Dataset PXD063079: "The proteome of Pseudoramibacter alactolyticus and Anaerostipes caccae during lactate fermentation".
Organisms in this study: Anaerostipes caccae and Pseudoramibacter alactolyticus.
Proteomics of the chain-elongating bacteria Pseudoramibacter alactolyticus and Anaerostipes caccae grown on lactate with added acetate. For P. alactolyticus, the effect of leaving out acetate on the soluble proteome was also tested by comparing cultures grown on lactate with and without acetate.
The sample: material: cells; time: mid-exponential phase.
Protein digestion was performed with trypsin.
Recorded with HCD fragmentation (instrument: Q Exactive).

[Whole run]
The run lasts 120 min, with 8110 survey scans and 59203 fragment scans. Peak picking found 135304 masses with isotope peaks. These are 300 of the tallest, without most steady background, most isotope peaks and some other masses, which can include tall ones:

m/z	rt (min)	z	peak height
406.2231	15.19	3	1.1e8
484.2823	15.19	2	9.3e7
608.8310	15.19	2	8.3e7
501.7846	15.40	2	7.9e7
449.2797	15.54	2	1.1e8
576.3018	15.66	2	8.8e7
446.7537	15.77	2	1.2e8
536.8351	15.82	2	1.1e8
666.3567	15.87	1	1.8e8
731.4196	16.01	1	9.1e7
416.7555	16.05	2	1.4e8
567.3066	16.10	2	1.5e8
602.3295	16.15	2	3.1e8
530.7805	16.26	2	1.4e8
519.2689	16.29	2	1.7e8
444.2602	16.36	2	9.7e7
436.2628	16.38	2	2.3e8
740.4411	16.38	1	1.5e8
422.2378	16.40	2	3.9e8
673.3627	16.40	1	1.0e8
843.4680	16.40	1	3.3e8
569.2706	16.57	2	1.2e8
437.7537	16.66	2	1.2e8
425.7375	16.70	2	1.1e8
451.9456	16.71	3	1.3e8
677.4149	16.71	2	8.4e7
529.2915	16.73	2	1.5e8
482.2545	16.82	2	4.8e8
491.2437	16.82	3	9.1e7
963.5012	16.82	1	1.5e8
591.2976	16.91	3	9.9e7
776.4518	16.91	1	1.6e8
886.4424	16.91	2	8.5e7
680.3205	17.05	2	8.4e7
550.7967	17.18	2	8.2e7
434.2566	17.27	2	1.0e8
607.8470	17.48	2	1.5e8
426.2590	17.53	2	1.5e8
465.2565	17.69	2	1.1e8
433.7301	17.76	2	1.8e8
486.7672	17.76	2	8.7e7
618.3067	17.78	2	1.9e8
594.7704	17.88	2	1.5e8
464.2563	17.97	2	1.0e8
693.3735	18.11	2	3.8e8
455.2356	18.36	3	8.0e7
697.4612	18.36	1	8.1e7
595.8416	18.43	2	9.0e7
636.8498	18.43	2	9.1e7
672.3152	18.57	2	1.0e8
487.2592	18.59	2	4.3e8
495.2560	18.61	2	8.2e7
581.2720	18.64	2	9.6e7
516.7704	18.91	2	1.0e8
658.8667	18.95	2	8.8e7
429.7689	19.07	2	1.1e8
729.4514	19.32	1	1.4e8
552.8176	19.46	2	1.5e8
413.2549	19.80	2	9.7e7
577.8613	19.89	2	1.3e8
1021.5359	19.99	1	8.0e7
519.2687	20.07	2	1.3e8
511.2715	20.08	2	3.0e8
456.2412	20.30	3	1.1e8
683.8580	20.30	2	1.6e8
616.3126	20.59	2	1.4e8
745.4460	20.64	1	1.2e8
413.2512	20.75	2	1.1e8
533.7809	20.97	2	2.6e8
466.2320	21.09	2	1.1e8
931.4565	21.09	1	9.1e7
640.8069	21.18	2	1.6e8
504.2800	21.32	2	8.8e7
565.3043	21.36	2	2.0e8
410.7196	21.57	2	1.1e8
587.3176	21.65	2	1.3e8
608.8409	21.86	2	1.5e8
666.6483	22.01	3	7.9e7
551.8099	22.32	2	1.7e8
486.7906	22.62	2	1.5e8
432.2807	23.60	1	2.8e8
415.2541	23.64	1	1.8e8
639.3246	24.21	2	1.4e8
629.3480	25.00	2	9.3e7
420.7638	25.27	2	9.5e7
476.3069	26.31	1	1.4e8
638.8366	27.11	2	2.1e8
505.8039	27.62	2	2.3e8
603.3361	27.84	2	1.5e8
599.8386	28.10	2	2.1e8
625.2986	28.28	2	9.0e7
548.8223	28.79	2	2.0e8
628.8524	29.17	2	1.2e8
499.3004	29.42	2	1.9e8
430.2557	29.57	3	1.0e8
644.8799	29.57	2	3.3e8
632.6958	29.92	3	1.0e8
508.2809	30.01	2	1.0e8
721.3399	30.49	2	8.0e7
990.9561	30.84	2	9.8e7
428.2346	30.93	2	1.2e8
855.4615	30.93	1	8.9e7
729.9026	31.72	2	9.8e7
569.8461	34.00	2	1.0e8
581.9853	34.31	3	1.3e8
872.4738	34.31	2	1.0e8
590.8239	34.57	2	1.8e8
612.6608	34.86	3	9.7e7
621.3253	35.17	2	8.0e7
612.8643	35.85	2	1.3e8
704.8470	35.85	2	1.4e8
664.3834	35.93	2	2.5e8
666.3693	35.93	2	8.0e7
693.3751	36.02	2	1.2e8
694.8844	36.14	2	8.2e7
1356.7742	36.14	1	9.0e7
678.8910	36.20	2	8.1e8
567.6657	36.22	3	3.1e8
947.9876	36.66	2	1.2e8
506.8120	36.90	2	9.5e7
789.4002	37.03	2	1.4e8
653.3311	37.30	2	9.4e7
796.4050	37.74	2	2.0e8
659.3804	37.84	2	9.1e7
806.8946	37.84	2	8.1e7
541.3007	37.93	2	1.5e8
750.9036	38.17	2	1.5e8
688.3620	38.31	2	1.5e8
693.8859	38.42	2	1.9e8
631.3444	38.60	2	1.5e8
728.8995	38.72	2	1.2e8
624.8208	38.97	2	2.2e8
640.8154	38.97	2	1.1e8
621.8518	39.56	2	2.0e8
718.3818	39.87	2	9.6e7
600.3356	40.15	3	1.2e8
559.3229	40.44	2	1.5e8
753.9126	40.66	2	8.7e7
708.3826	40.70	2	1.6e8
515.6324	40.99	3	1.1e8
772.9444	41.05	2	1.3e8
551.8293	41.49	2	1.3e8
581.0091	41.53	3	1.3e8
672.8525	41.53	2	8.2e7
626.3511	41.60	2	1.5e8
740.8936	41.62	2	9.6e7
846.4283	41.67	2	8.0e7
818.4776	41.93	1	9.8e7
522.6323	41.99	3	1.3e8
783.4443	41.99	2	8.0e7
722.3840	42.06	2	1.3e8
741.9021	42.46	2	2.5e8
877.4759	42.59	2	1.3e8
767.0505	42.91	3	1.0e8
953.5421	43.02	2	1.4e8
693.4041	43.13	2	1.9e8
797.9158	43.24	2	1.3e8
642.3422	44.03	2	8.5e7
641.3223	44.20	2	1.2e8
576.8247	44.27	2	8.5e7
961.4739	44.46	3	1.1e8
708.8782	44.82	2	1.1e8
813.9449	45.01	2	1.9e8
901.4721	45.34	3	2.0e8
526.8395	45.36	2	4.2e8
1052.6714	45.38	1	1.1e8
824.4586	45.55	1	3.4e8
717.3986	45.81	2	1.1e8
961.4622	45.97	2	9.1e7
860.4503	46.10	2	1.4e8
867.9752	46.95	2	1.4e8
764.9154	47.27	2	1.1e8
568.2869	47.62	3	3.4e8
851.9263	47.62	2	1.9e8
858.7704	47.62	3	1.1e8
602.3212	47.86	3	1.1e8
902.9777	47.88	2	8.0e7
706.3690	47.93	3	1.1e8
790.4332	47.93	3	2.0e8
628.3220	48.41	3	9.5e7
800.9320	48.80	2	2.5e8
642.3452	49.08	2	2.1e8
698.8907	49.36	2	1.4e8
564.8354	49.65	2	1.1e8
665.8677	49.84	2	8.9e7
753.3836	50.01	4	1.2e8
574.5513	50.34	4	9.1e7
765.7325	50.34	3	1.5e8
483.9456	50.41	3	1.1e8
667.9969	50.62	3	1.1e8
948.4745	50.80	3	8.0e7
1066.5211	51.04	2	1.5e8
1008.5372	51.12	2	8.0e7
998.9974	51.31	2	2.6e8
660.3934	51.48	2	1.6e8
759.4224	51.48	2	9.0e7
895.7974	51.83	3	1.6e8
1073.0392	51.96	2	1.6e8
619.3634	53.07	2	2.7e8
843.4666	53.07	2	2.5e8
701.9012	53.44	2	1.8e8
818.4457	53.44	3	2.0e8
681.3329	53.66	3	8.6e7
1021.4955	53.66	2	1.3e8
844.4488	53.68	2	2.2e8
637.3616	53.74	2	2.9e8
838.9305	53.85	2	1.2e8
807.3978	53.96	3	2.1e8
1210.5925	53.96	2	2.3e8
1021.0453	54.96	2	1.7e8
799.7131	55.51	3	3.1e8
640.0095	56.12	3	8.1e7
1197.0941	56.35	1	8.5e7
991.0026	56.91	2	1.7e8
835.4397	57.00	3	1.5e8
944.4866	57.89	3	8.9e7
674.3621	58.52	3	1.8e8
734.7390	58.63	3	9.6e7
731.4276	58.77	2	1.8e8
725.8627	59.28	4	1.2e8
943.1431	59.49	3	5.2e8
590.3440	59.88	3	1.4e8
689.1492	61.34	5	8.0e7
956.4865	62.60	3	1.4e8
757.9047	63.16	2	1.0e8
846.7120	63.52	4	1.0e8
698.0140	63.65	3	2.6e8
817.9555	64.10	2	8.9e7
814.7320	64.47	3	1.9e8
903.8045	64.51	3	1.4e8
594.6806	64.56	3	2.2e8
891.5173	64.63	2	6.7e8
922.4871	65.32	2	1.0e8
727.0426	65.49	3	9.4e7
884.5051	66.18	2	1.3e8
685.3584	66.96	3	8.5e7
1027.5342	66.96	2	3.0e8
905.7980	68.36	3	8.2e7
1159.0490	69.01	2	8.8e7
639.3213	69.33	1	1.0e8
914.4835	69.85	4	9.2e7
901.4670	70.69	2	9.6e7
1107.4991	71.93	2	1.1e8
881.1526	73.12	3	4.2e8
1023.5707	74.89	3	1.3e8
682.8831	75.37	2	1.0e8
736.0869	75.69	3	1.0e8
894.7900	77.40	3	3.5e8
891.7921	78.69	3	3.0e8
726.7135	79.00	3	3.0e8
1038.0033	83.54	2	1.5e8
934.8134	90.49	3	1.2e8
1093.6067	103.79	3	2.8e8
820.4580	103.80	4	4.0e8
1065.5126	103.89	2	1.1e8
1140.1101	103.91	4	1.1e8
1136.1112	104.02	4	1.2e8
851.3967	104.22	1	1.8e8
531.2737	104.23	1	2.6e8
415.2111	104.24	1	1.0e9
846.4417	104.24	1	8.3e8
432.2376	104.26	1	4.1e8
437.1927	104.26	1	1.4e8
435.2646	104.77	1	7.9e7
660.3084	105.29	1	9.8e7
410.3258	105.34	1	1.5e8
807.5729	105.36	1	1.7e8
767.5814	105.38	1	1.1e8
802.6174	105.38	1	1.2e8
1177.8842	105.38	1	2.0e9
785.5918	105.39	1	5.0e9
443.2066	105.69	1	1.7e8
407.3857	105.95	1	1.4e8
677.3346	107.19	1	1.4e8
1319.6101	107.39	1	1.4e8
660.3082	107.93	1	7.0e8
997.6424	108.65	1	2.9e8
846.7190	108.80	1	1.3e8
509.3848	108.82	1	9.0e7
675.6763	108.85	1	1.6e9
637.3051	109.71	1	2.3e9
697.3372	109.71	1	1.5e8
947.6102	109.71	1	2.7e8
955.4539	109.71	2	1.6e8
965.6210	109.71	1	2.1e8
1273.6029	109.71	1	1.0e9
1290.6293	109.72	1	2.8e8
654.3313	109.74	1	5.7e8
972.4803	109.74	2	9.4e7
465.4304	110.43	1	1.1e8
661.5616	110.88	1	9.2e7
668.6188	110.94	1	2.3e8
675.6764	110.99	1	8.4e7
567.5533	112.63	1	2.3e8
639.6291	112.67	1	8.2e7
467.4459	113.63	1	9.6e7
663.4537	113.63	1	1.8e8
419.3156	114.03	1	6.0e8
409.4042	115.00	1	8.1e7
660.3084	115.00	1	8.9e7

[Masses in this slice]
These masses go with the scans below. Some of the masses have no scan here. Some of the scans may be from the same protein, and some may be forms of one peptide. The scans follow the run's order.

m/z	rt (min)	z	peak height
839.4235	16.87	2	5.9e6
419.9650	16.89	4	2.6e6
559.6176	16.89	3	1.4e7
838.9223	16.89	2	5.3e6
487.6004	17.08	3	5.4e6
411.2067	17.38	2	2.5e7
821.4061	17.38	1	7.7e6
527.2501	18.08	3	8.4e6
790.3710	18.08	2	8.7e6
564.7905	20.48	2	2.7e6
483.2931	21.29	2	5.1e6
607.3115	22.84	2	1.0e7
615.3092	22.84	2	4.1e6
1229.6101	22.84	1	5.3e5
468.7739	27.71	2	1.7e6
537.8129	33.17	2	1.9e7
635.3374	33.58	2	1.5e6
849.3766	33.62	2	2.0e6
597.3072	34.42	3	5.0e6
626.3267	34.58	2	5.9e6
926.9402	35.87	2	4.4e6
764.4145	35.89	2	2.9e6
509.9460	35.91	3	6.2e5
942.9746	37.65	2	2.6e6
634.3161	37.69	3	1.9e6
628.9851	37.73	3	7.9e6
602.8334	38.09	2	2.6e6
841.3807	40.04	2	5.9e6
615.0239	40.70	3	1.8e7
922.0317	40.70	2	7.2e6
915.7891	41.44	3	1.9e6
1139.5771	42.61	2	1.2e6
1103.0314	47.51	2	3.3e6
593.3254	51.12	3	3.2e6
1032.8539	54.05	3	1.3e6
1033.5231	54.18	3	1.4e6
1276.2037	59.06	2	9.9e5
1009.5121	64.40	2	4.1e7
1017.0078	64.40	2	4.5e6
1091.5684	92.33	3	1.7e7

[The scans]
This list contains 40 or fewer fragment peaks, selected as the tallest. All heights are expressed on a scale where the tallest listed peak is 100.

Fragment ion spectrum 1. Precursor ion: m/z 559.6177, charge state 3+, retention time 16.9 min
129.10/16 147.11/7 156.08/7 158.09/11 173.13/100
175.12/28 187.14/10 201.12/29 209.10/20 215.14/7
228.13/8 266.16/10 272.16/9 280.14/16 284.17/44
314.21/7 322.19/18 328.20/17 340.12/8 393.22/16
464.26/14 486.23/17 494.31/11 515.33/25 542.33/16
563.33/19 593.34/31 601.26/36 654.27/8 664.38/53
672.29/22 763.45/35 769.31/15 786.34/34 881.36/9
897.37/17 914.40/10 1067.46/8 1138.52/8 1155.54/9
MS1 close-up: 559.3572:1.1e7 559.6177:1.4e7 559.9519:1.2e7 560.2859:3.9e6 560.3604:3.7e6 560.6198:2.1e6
Assignments:
y1: 147.11
y2: 284.17
y4: 486.23
y5: 601.26
y6: 672.29
y7: 786.34
y8: 914.40
y11: 1155.54
b2: 201.12
b3: 314.21
b6: 593.34
b7: 664.38
b8: 763.45
y1-H2O: 129.10
y2-H2O: 266.16
y7-NH3: 769.31
y8-NH3: 897.37
y11-NH3: 1138.52
a2: 173.13
int AH: 209.10
int VQ: 228.13
int AHA: 280.14
int LAH: 322.19
int SDH: 340.12
int LAHA: 393.22
Match: SLLAHAAVQNADSDHK (near certain)

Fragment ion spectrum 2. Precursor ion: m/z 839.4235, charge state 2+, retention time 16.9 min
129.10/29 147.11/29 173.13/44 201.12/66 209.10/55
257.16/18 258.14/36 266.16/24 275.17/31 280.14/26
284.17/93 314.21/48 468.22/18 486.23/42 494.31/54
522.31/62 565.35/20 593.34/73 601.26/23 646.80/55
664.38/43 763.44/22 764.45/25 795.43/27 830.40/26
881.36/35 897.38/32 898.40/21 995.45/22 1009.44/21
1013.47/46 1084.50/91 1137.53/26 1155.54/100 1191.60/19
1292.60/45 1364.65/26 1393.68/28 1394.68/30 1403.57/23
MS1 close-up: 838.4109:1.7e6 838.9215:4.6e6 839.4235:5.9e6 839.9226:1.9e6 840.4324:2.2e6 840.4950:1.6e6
Assignments:
y1: 147.11
y2: 284.17
y4: 486.23
y5: 601.26
y9: 1013.47
y10: 1084.50
y11: 1155.54
y12: 1292.60
y12^2: 646.80
b2: 201.12
b3: 314.21
b5: 522.31
b6: 593.34
b7: 664.38
b8: 763.44
b12: 1191.60
b14: 1393.68
y1-H2O: 129.10
y2-H2O: 266.16
y4-H2O: 468.22
y8-NH3: 897.38
y9-H2O: 995.45
y11-H2O: 1137.53
a2: 173.13
a5: 494.31
a6: 565.35
precursor-NH3^2: 830.40
int AH: 209.10
int AHA: 280.14
b8 M+1: 764.45
b14 M+1: 1394.68
Match: SLLAHAAVQNADSDHK selected as M+1 (near certain)

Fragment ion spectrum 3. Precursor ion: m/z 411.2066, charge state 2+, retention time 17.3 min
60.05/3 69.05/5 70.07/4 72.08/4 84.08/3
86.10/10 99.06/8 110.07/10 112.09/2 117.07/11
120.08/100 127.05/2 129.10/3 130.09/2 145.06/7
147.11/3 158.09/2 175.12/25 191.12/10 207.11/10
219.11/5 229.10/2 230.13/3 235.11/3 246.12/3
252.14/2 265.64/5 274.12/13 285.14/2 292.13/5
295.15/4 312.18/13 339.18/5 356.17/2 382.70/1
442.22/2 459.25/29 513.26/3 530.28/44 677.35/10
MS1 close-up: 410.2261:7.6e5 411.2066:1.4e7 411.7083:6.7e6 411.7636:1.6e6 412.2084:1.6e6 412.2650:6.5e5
Assignments:
y1: 175.12
y2: 312.18
y3: 459.25
y4: 530.28
y4^2: 265.64
y5: 677.35
y5^2: 339.18
y6^2: 382.70
b2: 145.06
b3: 292.13
y1-NH3: 158.09
y2-NH3: 295.15
y3-NH3: 442.22
y4-NH3: 513.26
b2-H2O: 127.05
b3-H2O: 274.12
a2: 117.07
int FA-CO: 191.12
int SF-CO: 207.11
int FA: 219.11
int SF: 235.11
int FH: 285.14
int AFH: 356.17
immonium S: 60.05
immonium H: 110.07
immonium R-NH3: 112.09
immonium F: 120.08
Match: GSFAFHR (near certain)

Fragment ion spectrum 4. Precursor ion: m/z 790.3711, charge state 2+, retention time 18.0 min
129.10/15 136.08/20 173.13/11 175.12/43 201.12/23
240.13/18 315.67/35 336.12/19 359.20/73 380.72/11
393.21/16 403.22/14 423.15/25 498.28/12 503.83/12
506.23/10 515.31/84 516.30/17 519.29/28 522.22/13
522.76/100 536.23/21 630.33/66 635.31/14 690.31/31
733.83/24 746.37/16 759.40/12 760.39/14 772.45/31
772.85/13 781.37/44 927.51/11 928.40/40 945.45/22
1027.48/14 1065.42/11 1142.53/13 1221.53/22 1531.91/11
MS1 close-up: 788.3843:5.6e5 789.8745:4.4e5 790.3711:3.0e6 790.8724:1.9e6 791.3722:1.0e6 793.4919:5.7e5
Assignments:
y1: 175.12
y3: 359.20
y4: 515.31
y5: 630.33
y8: 945.45
y9^2: 522.76
y12^2: 690.31
y13^2: 733.83
b2: 201.12
b5: 536.23
b6: 635.31
b11: 1221.53
y4-NH3: 498.28
y8-NH3: 928.40
y9-NH3: 1027.48
b3-H2O: 240.13
a2: 173.13
precursor-H2O^2: 781.37
int GYD: 336.12
int SGYD: 423.15
immonium Y: 136.08
Match: LSGYDVAEDDRPSR (near certain)

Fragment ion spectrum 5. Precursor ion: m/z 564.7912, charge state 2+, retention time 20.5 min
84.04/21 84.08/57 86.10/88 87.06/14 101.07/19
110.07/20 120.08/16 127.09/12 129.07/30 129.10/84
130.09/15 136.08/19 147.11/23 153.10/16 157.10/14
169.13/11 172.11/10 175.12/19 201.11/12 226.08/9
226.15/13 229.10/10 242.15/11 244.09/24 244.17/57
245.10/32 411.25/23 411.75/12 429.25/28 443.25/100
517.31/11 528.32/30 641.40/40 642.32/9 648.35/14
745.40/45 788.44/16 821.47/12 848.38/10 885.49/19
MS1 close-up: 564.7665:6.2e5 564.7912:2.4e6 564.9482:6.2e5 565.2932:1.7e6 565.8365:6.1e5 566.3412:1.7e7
Assignments:
y1: 147.11
y2: 244.17
y4: 429.25
y5: 528.32
y6: 641.40
y7: 788.44
y8: 885.49
y8^2: 443.25
b2: 129.07
b3: 244.09
y1-H2O: 129.10
y1-NH3: 130.09
y2-H2O: 226.15
y8-CH4SO^2: 411.25
b3-H2O: 226.08
a2: 101.07
int PM(ox): 245.10
immonium K-NH3: 84.08
immonium L/I: 86.10
immonium N: 87.06
Match: AGDPM(ox)LVANPK (near certain)

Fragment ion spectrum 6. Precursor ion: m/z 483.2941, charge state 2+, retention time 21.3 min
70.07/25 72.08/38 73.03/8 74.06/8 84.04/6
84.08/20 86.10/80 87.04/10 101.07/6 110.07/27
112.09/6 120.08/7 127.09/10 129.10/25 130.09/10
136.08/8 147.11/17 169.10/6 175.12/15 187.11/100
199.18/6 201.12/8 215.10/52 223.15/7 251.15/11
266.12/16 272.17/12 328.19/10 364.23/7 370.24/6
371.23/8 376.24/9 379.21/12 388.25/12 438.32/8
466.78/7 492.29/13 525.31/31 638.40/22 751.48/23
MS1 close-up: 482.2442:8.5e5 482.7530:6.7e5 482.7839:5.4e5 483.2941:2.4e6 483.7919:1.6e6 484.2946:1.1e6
Assignments:
y1: 147.11
y3: 388.25
y4: 525.31
y5: 638.40
y6: 751.48
y6^2: 376.24
b2: 215.10
b3: 328.19
y1-H2O: 129.10
y1-NH3: 130.09
y3-H2O: 370.24
y3-NH3: 371.23
a2: 187.11
int LH-CO: 223.15
int LH: 251.15
int HQ: 266.12
int LLH: 364.23
int LHQ: 379.21
int LLHQ: 492.29
immonium V: 72.08
immonium Q-NH3: 84.04
immonium K-NH3: 84.08
immonium L/I: 86.10
immonium Q: 101.07
immonium H: 110.07
Match: DVLLHQLK (near certain)

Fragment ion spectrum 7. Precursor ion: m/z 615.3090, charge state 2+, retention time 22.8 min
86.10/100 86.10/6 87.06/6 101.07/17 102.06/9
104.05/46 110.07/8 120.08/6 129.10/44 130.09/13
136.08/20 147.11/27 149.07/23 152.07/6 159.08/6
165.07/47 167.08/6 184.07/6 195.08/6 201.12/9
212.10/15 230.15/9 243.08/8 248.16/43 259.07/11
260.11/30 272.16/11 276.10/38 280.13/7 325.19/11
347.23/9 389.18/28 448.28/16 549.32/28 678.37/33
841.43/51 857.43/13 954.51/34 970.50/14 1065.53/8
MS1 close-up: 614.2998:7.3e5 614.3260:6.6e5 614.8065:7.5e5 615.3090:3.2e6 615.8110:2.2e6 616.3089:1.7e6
Assignments:
y1: 147.11
y2: 248.16
y3: 347.23
y4: 448.28
y5: 549.32
y6: 678.37
y7: 841.43
y8: 954.51
b2: 276.10
b3: 389.18
y1-H2O: 129.10
y1-NH3: 130.09
y2-H2O: 230.15
b2-CH4SO: 212.10
b2-NH3: 259.07
b3-CH4SO: 325.19
int TV: 201.12
immonium L/I: 86.10
immonium Q: 101.07
immonium E: 102.06
immonium M: 104.05
immonium Y: 136.08
Match: M(ox)QLYETTVTK (near certain)

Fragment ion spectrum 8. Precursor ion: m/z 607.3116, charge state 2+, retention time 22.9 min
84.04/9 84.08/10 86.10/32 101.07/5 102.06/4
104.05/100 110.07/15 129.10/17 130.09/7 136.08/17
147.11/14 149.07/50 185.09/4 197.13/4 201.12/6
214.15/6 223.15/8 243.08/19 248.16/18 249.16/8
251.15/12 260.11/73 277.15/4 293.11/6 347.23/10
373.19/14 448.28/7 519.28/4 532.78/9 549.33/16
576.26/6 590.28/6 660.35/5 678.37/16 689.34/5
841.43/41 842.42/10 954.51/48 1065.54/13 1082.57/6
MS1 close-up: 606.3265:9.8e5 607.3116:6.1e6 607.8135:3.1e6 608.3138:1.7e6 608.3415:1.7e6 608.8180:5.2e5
Compared with scan 7, this peptide measures about 15.99 Da lighter. Recurring here: scan 7's y1, y2, y3, y4, y5, y6, y7 and y8. Moved by the same mass: that scan's b2 to 260.11, b3 to 373.19.
Assignments:
y1: 147.11
y2: 248.16
y3: 347.23
y4: 448.28
y5: 549.33
y6: 678.37
y7: 841.43
y8: 954.51
y9: 1082.57
b2: 260.11
b3: 373.19
y1-H2O: 129.10
y1-NH3: 130.09
y6-H2O: 660.35
y9-NH3: 1065.54
y9-H2O^2: 532.78
b2-NH3: 243.08
int TV: 201.12
int LY-CO: 249.16
int LY: 277.15
int YE: 293.11
immonium E-H2O: 84.04
immonium K-NH3: 84.08
immonium L/I: 86.10
immonium Q: 101.07
immonium E: 102.06
immonium M: 104.05
immonium Y: 136.08
Match: MQLYETTVTK (near certain)

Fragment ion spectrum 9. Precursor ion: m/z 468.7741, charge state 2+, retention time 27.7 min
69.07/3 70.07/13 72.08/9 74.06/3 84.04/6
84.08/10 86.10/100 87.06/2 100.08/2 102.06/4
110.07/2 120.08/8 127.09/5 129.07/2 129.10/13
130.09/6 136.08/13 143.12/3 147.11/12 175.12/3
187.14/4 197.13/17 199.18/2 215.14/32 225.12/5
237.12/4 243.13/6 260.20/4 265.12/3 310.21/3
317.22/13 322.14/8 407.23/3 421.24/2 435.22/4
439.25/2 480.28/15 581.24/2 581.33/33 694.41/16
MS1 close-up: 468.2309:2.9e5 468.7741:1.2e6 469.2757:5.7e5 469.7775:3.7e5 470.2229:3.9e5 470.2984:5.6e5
Assignments:
y1: 147.11
y2: 260.20
y3: 317.22
y4: 480.28
y5: 581.33
y6: 694.41
b2: 243.13
y1-H2O: 129.10
y1-NH3: 130.09
b2-H2O: 225.12
b4-H2O: 439.25
a1: 102.06
a2: 215.14
int TY-CO: 237.12
int TY: 265.12
int TYG: 322.14
int ITYG: 435.22
immonium T: 74.06
immonium E-H2O: 84.04
immonium K-NH3: 84.08
immonium L/I: 86.10
immonium Y: 136.08
Match: ELITYGLK (near certain)

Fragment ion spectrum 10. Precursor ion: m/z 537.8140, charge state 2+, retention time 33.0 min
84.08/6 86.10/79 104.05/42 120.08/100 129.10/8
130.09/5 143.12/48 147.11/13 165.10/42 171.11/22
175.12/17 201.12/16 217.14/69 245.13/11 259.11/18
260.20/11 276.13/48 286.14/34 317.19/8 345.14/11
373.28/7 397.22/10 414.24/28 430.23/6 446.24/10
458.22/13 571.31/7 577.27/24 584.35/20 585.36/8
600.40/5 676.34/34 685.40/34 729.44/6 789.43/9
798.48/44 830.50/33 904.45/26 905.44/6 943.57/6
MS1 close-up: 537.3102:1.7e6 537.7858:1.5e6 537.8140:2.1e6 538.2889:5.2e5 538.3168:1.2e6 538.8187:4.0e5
Assignments:
y1: 147.11
y2: 260.20
y3: 373.28
y5: 600.40
y6: 729.44
y7: 830.50
y8: 943.57
b2: 245.13
y1-H2O: 129.10
y1-NH3: 130.09
a2: 217.14
int TEN: 345.14
int LTEN: 458.22
immonium K-NH3: 84.08
immonium L/I: 86.10
immonium M: 104.05
Match: MLTENIIIK (very likely)

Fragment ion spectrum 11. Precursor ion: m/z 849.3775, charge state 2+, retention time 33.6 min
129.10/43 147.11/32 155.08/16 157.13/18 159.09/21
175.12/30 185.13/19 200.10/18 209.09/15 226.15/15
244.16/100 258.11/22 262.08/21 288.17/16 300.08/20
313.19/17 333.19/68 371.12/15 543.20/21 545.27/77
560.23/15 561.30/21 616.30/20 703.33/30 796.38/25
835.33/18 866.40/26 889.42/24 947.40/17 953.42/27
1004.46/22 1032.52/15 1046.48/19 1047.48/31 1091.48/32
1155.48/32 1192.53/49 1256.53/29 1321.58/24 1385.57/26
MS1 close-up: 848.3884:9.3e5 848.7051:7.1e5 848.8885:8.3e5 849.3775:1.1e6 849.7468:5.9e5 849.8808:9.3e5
Assignments:
y1: 175.12
y4: 616.30
y5: 703.33
y6: 866.40
y7: 953.42
y9: 1155.48
y10: 1256.53
y11: 1385.57
b2: 185.13
b3: 313.19
y7-CH4SO: 889.42
y8-CH4SO: 1004.46
y9-CH4SO: 1091.48
y10-CH4SO: 1192.53
y11-CH4SO: 1321.58
a2: 157.13
Match: IAQETSDSYSFFM(ox)R (near certain)

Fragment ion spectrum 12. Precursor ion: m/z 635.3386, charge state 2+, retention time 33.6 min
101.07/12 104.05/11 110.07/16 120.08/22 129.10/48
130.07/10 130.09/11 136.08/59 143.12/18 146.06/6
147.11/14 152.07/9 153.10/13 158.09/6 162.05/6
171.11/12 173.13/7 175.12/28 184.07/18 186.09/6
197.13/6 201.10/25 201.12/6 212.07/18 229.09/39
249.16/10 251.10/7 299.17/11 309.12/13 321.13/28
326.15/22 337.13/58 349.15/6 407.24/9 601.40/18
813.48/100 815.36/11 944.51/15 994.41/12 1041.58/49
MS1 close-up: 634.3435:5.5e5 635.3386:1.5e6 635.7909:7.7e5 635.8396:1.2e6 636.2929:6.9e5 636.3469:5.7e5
Assignments:
y1: 175.12
y5: 601.40
y7: 813.48
y7^2: 407.24
y9: 1041.58
b2: 229.09
b3: 326.15
y1-NH3: 158.09
b2-NH3: 212.07
b3-NH3: 309.12
int SI-CO: 173.13
int SI: 201.12
immonium M: 104.05
Match: NNPMPDSIIIR (likely)

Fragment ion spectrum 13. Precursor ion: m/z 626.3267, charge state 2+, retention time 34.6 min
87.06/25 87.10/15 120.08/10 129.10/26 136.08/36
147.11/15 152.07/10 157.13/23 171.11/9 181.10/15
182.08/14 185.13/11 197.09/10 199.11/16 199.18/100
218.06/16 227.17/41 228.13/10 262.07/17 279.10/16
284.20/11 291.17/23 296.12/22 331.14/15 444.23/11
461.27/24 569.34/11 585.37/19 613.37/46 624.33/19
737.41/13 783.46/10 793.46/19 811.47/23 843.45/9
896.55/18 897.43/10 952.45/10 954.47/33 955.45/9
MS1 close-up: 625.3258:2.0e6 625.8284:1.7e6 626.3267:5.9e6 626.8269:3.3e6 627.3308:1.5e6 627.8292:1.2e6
Assignments: nothing assigned
Match: no reliable match

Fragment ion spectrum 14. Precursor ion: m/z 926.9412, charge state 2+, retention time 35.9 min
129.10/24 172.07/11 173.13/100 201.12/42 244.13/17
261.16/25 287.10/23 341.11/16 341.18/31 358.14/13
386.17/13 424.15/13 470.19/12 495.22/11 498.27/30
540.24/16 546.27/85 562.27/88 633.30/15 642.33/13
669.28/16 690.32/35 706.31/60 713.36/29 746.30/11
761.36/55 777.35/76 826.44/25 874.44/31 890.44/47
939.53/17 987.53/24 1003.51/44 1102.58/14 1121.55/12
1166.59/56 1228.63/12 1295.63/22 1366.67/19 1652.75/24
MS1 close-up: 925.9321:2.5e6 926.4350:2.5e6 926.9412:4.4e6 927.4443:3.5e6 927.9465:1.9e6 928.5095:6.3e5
Assignments:
y2: 261.16
y5: 562.27
y7: 706.31
y8: 777.35
y9: 890.44
y10: 1003.51
y11: 1166.59
y12: 1295.63
y13: 1366.67
y16: 1652.75
b2: 201.12
y1-H2O: 129.10
y2-NH3: 244.13
y5-CH4SO: 498.27
y9-CH4SO: 826.44
y10-CH4SO: 939.53
y11-CH4SO: 1102.58
b5-NH3: 470.19
b6-H2O: 540.24
b7-H2O: 669.28
a2: 173.13
int GN: 172.07
int GND: 287.10
int GNDA: 358.14
int VGND: 386.17
Match: TVGNDAEYLIAGSPGM(ox)NK (near certain)

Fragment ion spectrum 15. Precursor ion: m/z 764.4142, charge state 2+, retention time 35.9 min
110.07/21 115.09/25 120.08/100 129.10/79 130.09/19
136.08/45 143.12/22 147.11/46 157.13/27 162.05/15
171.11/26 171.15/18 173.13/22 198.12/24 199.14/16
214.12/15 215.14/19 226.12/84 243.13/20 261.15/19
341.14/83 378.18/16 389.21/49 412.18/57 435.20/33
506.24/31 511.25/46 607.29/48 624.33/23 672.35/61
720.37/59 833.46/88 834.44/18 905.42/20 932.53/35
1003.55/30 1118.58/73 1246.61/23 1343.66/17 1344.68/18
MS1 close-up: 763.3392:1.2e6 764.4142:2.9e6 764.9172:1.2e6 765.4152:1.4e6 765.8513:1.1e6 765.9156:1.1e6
Assignments:
y1: 147.11
y3: 378.18
y4: 435.20
y5: 506.24
y6: 607.29
y7: 720.37
y8: 833.46
y9: 932.53
y10: 1003.55
y11: 1118.58
y13^2: 672.35
y1-H2O: 129.10
y1-NH3: 130.09
a2: 157.13
int PQD: 341.14
int PQDA: 412.18
int PQDAV: 511.25
Match: ALPQDAVILTAGC(cam)AK (near certain)

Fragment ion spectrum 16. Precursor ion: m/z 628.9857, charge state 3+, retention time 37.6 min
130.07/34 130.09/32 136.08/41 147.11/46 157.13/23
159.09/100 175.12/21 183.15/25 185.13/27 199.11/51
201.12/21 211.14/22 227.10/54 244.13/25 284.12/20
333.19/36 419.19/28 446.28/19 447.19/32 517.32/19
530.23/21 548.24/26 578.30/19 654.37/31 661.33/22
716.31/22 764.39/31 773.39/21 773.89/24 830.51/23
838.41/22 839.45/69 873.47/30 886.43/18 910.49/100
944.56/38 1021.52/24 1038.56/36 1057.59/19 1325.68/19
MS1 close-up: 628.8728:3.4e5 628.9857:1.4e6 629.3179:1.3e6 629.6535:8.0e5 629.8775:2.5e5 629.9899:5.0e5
Assignments:
y1: 147.11
y2: 333.19
y3: 446.28
y4: 517.32
y5: 654.37
y7: 839.45
y8: 910.49
y9: 1038.56
y11: 1325.68
y13^2: 773.39
y15^2: 886.43
b2: 211.14
b6: 661.33
y1-NH3: 130.09
y9-NH3: 1021.52
y13-H2O^2: 764.39
a2: 183.15
int AL-CO: 157.13
int AL: 185.13
int PE-CO: 199.11
int PE: 227.10
int PEG: 284.12
int PEGY: 447.19
int PEGYT: 548.24
immonium Y: 136.08
immonium W: 159.09
y13^2 M+1: 773.89
Match: IPEGYTWQAGQHALWK (near certain)

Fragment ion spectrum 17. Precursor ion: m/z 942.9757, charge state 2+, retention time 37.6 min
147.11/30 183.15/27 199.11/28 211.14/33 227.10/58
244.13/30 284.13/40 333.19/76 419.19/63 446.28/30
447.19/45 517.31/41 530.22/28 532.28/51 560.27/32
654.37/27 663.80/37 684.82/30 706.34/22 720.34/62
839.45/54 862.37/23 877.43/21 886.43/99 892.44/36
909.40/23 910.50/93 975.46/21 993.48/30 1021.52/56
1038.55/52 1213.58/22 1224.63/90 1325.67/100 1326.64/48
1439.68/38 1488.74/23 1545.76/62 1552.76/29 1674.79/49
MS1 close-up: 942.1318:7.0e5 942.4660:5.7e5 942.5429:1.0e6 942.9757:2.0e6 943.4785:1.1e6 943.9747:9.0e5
The same neutral mass as scan 16, at another charge and at about the same time. Recurring here: that scan's y3, y4, y5, y7, y8, y9, y11 and y15^2.
Assignments:
y1: 147.11
y2: 333.19
y3: 446.28
y4: 517.31
y5: 654.37
y7: 839.45
y8: 910.50
y9: 1038.55
y10: 1224.63
y11: 1325.67
y12: 1488.74
y13: 1545.76
y14: 1674.79
y15^2: 886.43
b2: 211.14
b5: 560.27
b8: 975.46
b12^2: 684.82
b13: 1439.68
b13^2: 720.34
b14: 1552.76
y9-NH3: 1021.52
y15-H2O^2: 877.43
b11-H2O: 1213.58
a2: 183.15
a5: 532.28
int PE-CO: 199.11
int PE: 227.10
int PEG: 284.13
int PEGY: 447.19
Match: IPEGYTWQAGQHALWK (near certain)

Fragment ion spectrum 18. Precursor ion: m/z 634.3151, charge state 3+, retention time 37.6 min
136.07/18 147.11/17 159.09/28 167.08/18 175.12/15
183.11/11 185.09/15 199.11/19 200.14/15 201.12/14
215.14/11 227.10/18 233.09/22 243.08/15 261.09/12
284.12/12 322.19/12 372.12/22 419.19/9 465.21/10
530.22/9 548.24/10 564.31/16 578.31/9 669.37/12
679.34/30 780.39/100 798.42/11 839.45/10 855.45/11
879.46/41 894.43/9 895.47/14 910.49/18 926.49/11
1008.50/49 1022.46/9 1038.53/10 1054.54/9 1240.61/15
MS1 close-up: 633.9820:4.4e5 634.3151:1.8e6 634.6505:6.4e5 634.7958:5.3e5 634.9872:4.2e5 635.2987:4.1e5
Assignments:
y1: 147.11
y6: 798.42
y7: 855.45
y8: 926.49
y9: 1054.54
y10: 1240.61
y15^2: 894.43
immonium Y: 136.07
immonium W: 159.09
Match: IPEGYTWQAGQHALW(ox)K (long shot); IPEGYTWQAGQH(ox)ALWK (long shot)

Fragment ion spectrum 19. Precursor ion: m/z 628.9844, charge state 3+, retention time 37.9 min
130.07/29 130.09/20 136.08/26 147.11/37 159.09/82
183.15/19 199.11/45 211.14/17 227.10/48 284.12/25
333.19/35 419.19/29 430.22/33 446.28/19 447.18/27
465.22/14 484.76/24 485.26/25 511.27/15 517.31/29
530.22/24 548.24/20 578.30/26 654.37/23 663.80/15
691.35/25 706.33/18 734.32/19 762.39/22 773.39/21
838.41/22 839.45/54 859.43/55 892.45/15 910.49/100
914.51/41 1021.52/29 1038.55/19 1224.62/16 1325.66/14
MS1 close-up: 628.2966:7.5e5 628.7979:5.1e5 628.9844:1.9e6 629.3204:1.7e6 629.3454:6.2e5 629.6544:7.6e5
The same precursor as scan 16 and at about the same time. Recurring here: that scan's y3, y4, y5, y7, y8, y9, y11 and y13^2.
Assignments:
y1: 147.11
y2: 333.19
y3: 446.28
y4: 517.31
y5: 654.37
y7: 839.45
y8: 910.49
y9: 1038.55
y10: 1224.62
y11: 1325.66
y13^2: 773.39
b2: 211.14
y1-NH3: 130.09
y9-NH3: 1021.52
y9-NH3^2: 511.27
a2: 183.15
int PE-CO: 199.11
int PE: 227.10
int PEG: 284.12
int PEGYT: 548.24
int PEGYTW: 734.32
immonium Y: 136.08
immonium W: 159.09
Match: IPEGYTWQAGQHALWK (near certain)

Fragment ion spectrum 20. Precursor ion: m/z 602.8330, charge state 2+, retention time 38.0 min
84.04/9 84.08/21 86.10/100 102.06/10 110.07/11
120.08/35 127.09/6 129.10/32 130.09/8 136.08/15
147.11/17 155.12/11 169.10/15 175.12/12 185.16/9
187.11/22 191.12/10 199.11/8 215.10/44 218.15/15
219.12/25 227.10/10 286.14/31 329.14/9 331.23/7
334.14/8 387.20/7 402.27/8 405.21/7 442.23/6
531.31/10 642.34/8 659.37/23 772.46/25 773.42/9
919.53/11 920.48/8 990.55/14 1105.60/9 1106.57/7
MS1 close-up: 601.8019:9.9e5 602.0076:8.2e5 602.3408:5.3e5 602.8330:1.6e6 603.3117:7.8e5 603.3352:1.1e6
Assignments:
y1: 147.11
y2: 218.15
y3: 331.23
y4: 402.27
y5: 531.31
y6: 659.37
y7: 772.46
y8: 919.53
y9: 990.55
y10: 1105.60
b2: 215.10
b3: 286.14
y1-H2O: 129.10
y1-NH3: 130.09
y6-NH3: 642.34
a2: 187.11
int QEA: 329.14
int DAF: 334.14
int IQEA: 442.23
immonium E-H2O: 84.04
immonium K-NH3: 84.08
immonium L/I: 86.10
immonium E: 102.06
immonium F: 120.08
Match: VDAFIQEALAK (near certain)

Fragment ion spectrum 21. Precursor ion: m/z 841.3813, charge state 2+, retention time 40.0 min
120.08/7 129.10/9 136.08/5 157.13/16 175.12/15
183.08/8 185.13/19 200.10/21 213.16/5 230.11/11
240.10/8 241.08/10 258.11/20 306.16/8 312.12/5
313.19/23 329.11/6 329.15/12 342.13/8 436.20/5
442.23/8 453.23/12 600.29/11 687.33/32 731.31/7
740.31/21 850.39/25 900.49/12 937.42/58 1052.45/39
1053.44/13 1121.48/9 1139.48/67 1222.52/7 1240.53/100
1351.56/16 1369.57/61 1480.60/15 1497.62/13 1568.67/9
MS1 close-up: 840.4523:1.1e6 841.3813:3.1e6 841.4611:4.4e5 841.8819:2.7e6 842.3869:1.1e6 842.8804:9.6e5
Compared with scan 11, this peptide measures about 15.99 Da lighter. The peaks in common include that scan's b2, b3 and y1. Moved by the same mass: scan 11's y4 to 600.29, y5 to 687.33, y6 to 850.39, y7 to 937.42, y9 to 1139.48.
Assignments:
y1: 175.12
y2: 306.16
y3: 453.23
y4: 600.29
y5: 687.33
y6: 850.39
y7: 937.42
y8: 1052.45
y9: 1139.48
y10: 1240.53
y11: 1369.57
y12: 1497.62
y13: 1568.67
b2: 185.13
b3: 313.19
b4: 442.23
y3-NH3: 436.20
y10-H2O: 1222.52
y11-H2O: 1351.56
y12-NH3: 1480.60
y12-H2O^2: 740.31
a2: 157.13
int AQ: 200.10
int QE-CO: 230.11
int QE-H2O: 240.10
int QE: 258.11
immonium F: 120.08
immonium Y: 136.08
Match: IAQETSDSYSFFMR (near certain)

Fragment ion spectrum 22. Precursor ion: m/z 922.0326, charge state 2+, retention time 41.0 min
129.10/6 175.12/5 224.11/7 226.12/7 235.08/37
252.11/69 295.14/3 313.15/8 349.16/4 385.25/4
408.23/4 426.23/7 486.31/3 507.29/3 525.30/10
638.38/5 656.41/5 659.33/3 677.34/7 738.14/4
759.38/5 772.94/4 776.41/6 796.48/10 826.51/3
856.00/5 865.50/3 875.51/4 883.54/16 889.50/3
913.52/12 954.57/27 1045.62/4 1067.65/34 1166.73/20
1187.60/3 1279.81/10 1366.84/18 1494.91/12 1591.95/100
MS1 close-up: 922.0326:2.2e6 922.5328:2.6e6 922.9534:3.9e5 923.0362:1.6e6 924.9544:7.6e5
Assignments:
y1: 175.12
y3: 385.25
y4: 486.31
y6: 656.41
y8: 826.51
y9: 883.54
y10: 954.57
y11: 1067.65
y12: 1166.73
y13: 1279.81
y14: 1366.84
y15: 1494.91
y16: 1591.95
y16^2: 796.48
b2: 252.11
b3: 349.16
b6: 677.34
b7: 776.41
b8: 889.50
y17-H2O^2: 856.00
b2-NH3: 235.08
b6-H2O: 659.33
b7-NH3: 759.38
a2: 224.11
precursor-NH3^2: 913.52
int PQ: 226.12
int PQS-H2O: 295.14
int PQS: 313.15
int PQSL: 426.23
int PQSLV: 525.30
int PQSLVI: 638.38
Match: NHPQSLVIAGGIGITPIR (near certain)

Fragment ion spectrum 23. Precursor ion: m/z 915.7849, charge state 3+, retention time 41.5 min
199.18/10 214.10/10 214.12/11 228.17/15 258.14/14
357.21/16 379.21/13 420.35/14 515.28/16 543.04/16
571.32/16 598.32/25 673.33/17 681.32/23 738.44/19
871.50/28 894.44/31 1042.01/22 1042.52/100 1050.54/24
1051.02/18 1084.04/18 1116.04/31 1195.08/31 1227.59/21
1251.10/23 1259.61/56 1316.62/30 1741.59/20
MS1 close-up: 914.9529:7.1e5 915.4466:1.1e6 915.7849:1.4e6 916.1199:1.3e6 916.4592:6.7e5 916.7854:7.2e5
Assignments:
y5: 681.32
y17^2: 1042.52
y18^2: 1116.04
y20^2: 1195.08
y21^2: 1259.61
b2: 228.17
b3: 357.21
b5: 515.28
b5^2: 258.14
y18-CH4SO^2: 1084.04
y21-NH3^2: 1251.10
b4-NH3^2: 214.12
b6-CH4SO: 598.32
Match: KVESAM(ox)PNLELHLISDRDEFTER (toss-up)

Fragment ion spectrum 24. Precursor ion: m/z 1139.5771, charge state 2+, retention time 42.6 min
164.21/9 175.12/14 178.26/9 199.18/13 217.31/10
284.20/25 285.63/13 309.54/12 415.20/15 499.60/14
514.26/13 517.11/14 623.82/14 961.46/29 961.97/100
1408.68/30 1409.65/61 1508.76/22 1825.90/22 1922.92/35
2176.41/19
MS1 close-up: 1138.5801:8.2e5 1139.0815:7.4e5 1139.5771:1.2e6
Assignments: nothing assigned
Match: no reliable match

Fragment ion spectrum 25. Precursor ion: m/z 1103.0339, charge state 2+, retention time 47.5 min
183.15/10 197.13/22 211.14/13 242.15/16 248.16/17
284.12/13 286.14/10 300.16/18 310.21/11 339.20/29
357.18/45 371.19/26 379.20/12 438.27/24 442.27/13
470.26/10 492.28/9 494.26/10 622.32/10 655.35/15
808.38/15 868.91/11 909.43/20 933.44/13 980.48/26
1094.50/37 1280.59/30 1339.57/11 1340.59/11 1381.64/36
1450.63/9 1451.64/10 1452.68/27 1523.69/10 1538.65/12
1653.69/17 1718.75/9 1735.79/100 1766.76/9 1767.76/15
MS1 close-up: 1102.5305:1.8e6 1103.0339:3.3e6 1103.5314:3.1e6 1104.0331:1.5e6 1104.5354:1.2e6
Assignments:
y4: 494.26
y5: 622.32
y7: 808.38
y8: 909.43
y9: 980.48
y10: 1094.50
y11: 1280.59
y12: 1381.64
y13: 1452.68
y16: 1735.79
b3: 242.15
b4: 357.18
b5: 470.26
y16-NH3: 1718.75
a5: 442.27
int LP-CO: 183.15
int LP: 211.14
int PDA: 284.12
int AVD: 286.14
Match: AAVDLPDAATWNATADQFEAK (very likely)

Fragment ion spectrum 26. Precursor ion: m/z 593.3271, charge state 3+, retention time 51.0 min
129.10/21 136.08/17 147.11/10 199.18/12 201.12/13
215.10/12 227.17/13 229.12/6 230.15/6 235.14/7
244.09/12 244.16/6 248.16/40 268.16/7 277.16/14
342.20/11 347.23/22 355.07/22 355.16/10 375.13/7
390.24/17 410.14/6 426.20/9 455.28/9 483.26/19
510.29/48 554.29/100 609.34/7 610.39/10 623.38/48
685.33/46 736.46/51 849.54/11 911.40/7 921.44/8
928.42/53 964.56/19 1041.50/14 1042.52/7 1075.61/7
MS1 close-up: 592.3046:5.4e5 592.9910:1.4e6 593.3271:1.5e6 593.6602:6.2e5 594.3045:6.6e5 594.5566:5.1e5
Assignments:
y1: 147.11
y2: 248.16
y3: 347.23
y4: 510.29
y5: 623.38
y6: 736.46
y7: 849.54
y8: 964.56
b5: 483.26
b6: 554.29
b7: 685.33
b9: 928.42
b10: 1041.50
y1-H2O: 129.10
y2-H2O: 230.15
y9-NH3: 1075.61
b9-NH3: 911.40
int LL-CO: 199.18
int VT: 201.12
int LL: 227.17
int DL: 229.12
int QD: 244.09
int IY: 277.16
int DLL: 342.20
int PDAA: 355.16
int MQD: 375.13
int LIY: 390.24
int PDAAA: 426.20
int DLLI: 455.28
immonium Y: 136.08
Match: KPDAAAMQDLLIYVTK selected as M+1 (near certain)

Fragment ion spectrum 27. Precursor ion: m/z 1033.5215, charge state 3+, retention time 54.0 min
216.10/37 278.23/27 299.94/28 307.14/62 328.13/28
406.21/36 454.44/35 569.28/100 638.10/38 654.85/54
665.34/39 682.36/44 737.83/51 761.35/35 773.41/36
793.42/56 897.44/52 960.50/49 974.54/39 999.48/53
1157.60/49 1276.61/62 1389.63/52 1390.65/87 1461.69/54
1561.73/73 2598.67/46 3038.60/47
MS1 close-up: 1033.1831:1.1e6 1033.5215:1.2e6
Assignments:
y2: 307.14
y3: 406.21
y4: 569.28
y5: 682.36
y8: 999.48
y11: 1389.63
y13: 1561.73
b2: 216.10
b7: 665.34
b8: 793.42
b13^2: 654.85
Match: NTAGLHAKPASLFVQTANEFTSEIYVC(cam)K selected as M+2 (very likely)

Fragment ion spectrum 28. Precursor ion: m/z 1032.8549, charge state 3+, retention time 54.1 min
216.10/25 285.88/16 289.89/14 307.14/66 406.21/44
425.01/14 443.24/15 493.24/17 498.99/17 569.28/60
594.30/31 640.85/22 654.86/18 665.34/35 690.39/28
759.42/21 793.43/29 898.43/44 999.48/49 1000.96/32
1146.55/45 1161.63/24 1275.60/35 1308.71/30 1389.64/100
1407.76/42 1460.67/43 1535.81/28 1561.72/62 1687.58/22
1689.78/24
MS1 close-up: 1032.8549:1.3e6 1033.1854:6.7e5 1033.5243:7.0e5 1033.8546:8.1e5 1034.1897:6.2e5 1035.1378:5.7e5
Assignments:
y2: 307.14
y3: 406.21
y4: 569.28
y7: 898.43
y8: 999.48
y9: 1146.55
y10: 1275.60
y11: 1389.64
y12: 1460.67
y13: 1561.72
y14: 1689.78
b2: 216.10
b6: 594.30
b7: 665.34
b8: 793.43
b12: 1161.63
b13: 1308.71
b13^2: 654.86
b14: 1407.76
b15: 1535.81
b15-H2O^2: 759.42
Match: NTAGLHAKPASLFVQTANEFTSEIYVC(cam)K (near certain)

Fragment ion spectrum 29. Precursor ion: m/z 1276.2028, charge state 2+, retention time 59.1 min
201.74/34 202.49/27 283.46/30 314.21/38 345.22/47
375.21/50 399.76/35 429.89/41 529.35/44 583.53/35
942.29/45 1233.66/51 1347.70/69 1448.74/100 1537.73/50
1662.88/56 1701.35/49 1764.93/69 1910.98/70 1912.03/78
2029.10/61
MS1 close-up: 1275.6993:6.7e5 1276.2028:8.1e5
Assignments:
y3: 345.22
y5: 529.35
y11: 1233.66
y12: 1347.70
y13: 1448.74
y15: 1662.88
y17: 1910.98
b3: 314.21
b16: 1764.93
int NLF: 375.21
Match: LVTVNLFTTITNANFDKEAIVAR selected as M+1 (very likely)

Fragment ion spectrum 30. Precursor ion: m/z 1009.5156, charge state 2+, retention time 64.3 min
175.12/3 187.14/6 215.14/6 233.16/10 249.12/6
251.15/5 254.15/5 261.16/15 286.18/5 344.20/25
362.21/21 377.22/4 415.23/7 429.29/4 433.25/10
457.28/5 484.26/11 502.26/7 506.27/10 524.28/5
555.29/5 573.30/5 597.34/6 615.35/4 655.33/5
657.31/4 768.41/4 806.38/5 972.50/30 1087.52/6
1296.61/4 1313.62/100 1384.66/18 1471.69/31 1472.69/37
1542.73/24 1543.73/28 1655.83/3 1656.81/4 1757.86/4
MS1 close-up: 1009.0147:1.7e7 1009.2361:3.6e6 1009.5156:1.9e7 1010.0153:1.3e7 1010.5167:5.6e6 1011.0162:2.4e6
Assignments:
y1: 175.12
y3: 377.22
y4: 524.28
y5: 655.33
y6: 768.41
y8: 972.50
y9: 1087.52
y11: 1313.62
y11^2: 657.31
y12: 1384.66
y13: 1471.69
y14: 1542.73
b2: 261.16
b3: 362.21
y4-H2O: 506.27
b3-H2O: 344.20
b4-H2O: 457.28
b6-H2O: 615.35
a2: 233.16
int TI-CO: 187.14
int TI: 215.14
int FT: 249.12
int TIA: 286.18
int FTIA: 433.25
y13 M+1: 1472.69
y14 M+1: 1543.73
Match: IFTIASAPEDGFLMFTTR selected as M+1 (near certain)

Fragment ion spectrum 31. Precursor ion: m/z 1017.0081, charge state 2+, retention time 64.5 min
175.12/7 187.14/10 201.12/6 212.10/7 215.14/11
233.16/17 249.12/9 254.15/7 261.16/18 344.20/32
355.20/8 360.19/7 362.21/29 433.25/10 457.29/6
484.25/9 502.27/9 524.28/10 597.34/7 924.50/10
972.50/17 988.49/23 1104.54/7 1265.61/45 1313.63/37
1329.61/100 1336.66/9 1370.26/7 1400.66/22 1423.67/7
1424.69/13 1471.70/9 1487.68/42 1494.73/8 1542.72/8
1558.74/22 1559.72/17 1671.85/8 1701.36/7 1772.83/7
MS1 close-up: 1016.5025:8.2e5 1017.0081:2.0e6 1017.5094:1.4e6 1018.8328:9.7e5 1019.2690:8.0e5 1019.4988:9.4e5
Assignments:
y1: 175.12
y4: 524.28
y8: 988.49
y11: 1329.61
y13: 1487.68
b2: 261.16
b3: 362.21
y8-CH4SO: 924.50
y11-CH4SO: 1265.61
y12-CH4SO: 1336.66
b3-H2O: 344.20
a2: 233.16
int TI-CO: 187.14
int TI: 215.14
int FT: 249.12
int FTIA: 433.25
Match: IFTIASAPEDGFLM(ox)FTTR (near certain)

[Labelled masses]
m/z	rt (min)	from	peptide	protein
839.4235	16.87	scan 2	SLLAHAAVQNADSDHK selected as M+1	Oxidoreductase NAD-binding domain protein (E6MID5)
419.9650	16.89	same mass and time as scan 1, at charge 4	SLLAHAAVQNADSDHK	Oxidoreductase NAD-binding domain protein (E6MID5)
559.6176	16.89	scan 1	SLLAHAAVQNADSDHK	Oxidoreductase NAD-binding domain protein (E6MID5)
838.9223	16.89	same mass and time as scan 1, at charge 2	SLLAHAAVQNADSDHK	Oxidoreductase NAD-binding domain protein (E6MID5)
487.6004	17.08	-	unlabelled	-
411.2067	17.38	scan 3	GSFAFHR	Oxidoreductase NAD-binding domain protein (E6MID5)
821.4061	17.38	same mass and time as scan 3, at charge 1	GSFAFHR	Oxidoreductase NAD-binding domain protein (E6MID5)
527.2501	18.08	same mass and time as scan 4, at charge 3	LSGYDVAEDDRPSR	Oxidoreductase NAD-binding domain protein (E6MID5)
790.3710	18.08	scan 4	LSGYDVAEDDRPSR	Oxidoreductase NAD-binding domain protein (E6MID5)
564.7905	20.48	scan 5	AGDPM(ox)LVANPK	Oxidoreductase NAD-binding domain protein (E6MID5)
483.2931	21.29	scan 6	DVLLHQLK	Oxidoreductase NAD-binding domain protein (E6MID5)
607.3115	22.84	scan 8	MQLYETTVTK	Oxidoreductase NAD-binding domain protein (E6MID5)
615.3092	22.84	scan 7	M(ox)QLYETTVTK	Oxidoreductase NAD-binding domain protein (E6MID5)
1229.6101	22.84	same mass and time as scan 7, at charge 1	M(ox)QLYETTVTK	Oxidoreductase NAD-binding domain protein (E6MID5)
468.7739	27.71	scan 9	ELITYGLK	hcp
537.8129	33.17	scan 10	MLTENIIIK	Phosphocarrier, HPr family (E6MG09)
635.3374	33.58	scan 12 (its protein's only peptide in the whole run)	NNPMPDSIIIR (uncertain)	Cell division protein FtsX (E6MFN1), if the peptide is right (rests on one peptide)
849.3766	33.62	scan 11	IAQETSDSYSFFM(ox)R	Oxidoreductase NAD-binding domain protein (E6MID5)
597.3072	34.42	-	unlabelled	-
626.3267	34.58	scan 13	unlabelled	-
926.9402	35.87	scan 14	TVGNDAEYLIAGSPGM(ox)NK	Oxidoreductase NAD-binding domain protein (E6MID5)
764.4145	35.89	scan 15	ALPQDAVILTAGC(cam)AK	hcp
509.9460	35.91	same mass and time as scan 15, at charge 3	ALPQDAVILTAGC(cam)AK	hcp
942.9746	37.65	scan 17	IPEGYTWQAGQHALWK	Oxidoreductase NAD-binding domain protein (E6MID5)
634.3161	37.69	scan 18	IPEGYTWQAGQHALW(ox)K (only a guess)	Oxidoreductase NAD-binding domain protein (E6MID5), if the peptide is right
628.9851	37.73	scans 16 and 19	IPEGYTWQAGQHALWK	Oxidoreductase NAD-binding domain protein (E6MID5)
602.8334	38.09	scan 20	VDAFIQEALAK	hcp
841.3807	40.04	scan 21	IAQETSDSYSFFMR	Oxidoreductase NAD-binding domain protein (E6MID5)
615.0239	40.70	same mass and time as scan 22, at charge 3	NHPQSLVIAGGIGITPIR	Oxidoreductase NAD-binding domain protein (E6MID5)
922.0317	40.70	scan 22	NHPQSLVIAGGIGITPIR	Oxidoreductase NAD-binding domain protein (E6MID5)
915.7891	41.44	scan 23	KVESAM(ox)PNLELHLISDRDEFTER (uncertain)	Oxidoreductase NAD-binding domain protein (E6MID5), if the peptide is right
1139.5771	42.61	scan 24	unlabelled	-
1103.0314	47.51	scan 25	AAVDLPDAATWNATADQFEAK	hcp
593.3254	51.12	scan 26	KPDAAAMQDLLIYVTK selected as M+1	hcp
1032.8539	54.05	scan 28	NTAGLHAKPASLFVQTANEFTSEIYVC(cam)K	Phosphocarrier, HPr family (E6MG09)
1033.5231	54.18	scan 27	NTAGLHAKPASLFVQTANEFTSEIYVC(cam)K selected as M+2	Phosphocarrier, HPr family (E6MG09)
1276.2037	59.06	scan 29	LVTVNLFTTITNANFDKEAIVAR selected as M+1	hcp
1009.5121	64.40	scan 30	IFTIASAPEDGFLMFTTR selected as M+1	Oxidoreductase NAD-binding domain protein (E6MID5)
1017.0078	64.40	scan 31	IFTIASAPEDGFLM(ox)FTTR	Oxidoreductase NAD-binding domain protein (E6MID5)
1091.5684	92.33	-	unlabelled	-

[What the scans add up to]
- Scans 1, 2, 3, 4, 5, 6, 7, 8, 11, 14, 16, 17, 19, 21, 22, 30 and 31: 11 peptides of Oxidoreductase NAD-binding domain protein (HMP0721_1770, E6MID5). These scans cover residues 1-72, 82-141 and 190-207 of its 231 residues. Scans 18 and 23 may belong here too.
- Scans 9, 15, 20, 25, 26 and 29: 6 peptides of Hydroxylamine reductase (hcp, E6MEI8). These scans cover residues 30-45, 68-90, 107-127, 148-155, 174-184 and 419-433 of its 550 residues.
- Scans 10, 27 and 28: 2 peptides of Phosphocarrier, HPr family (HMP0721_0942, E6MG09). These scans cover residues 1-37 of its 90 residues.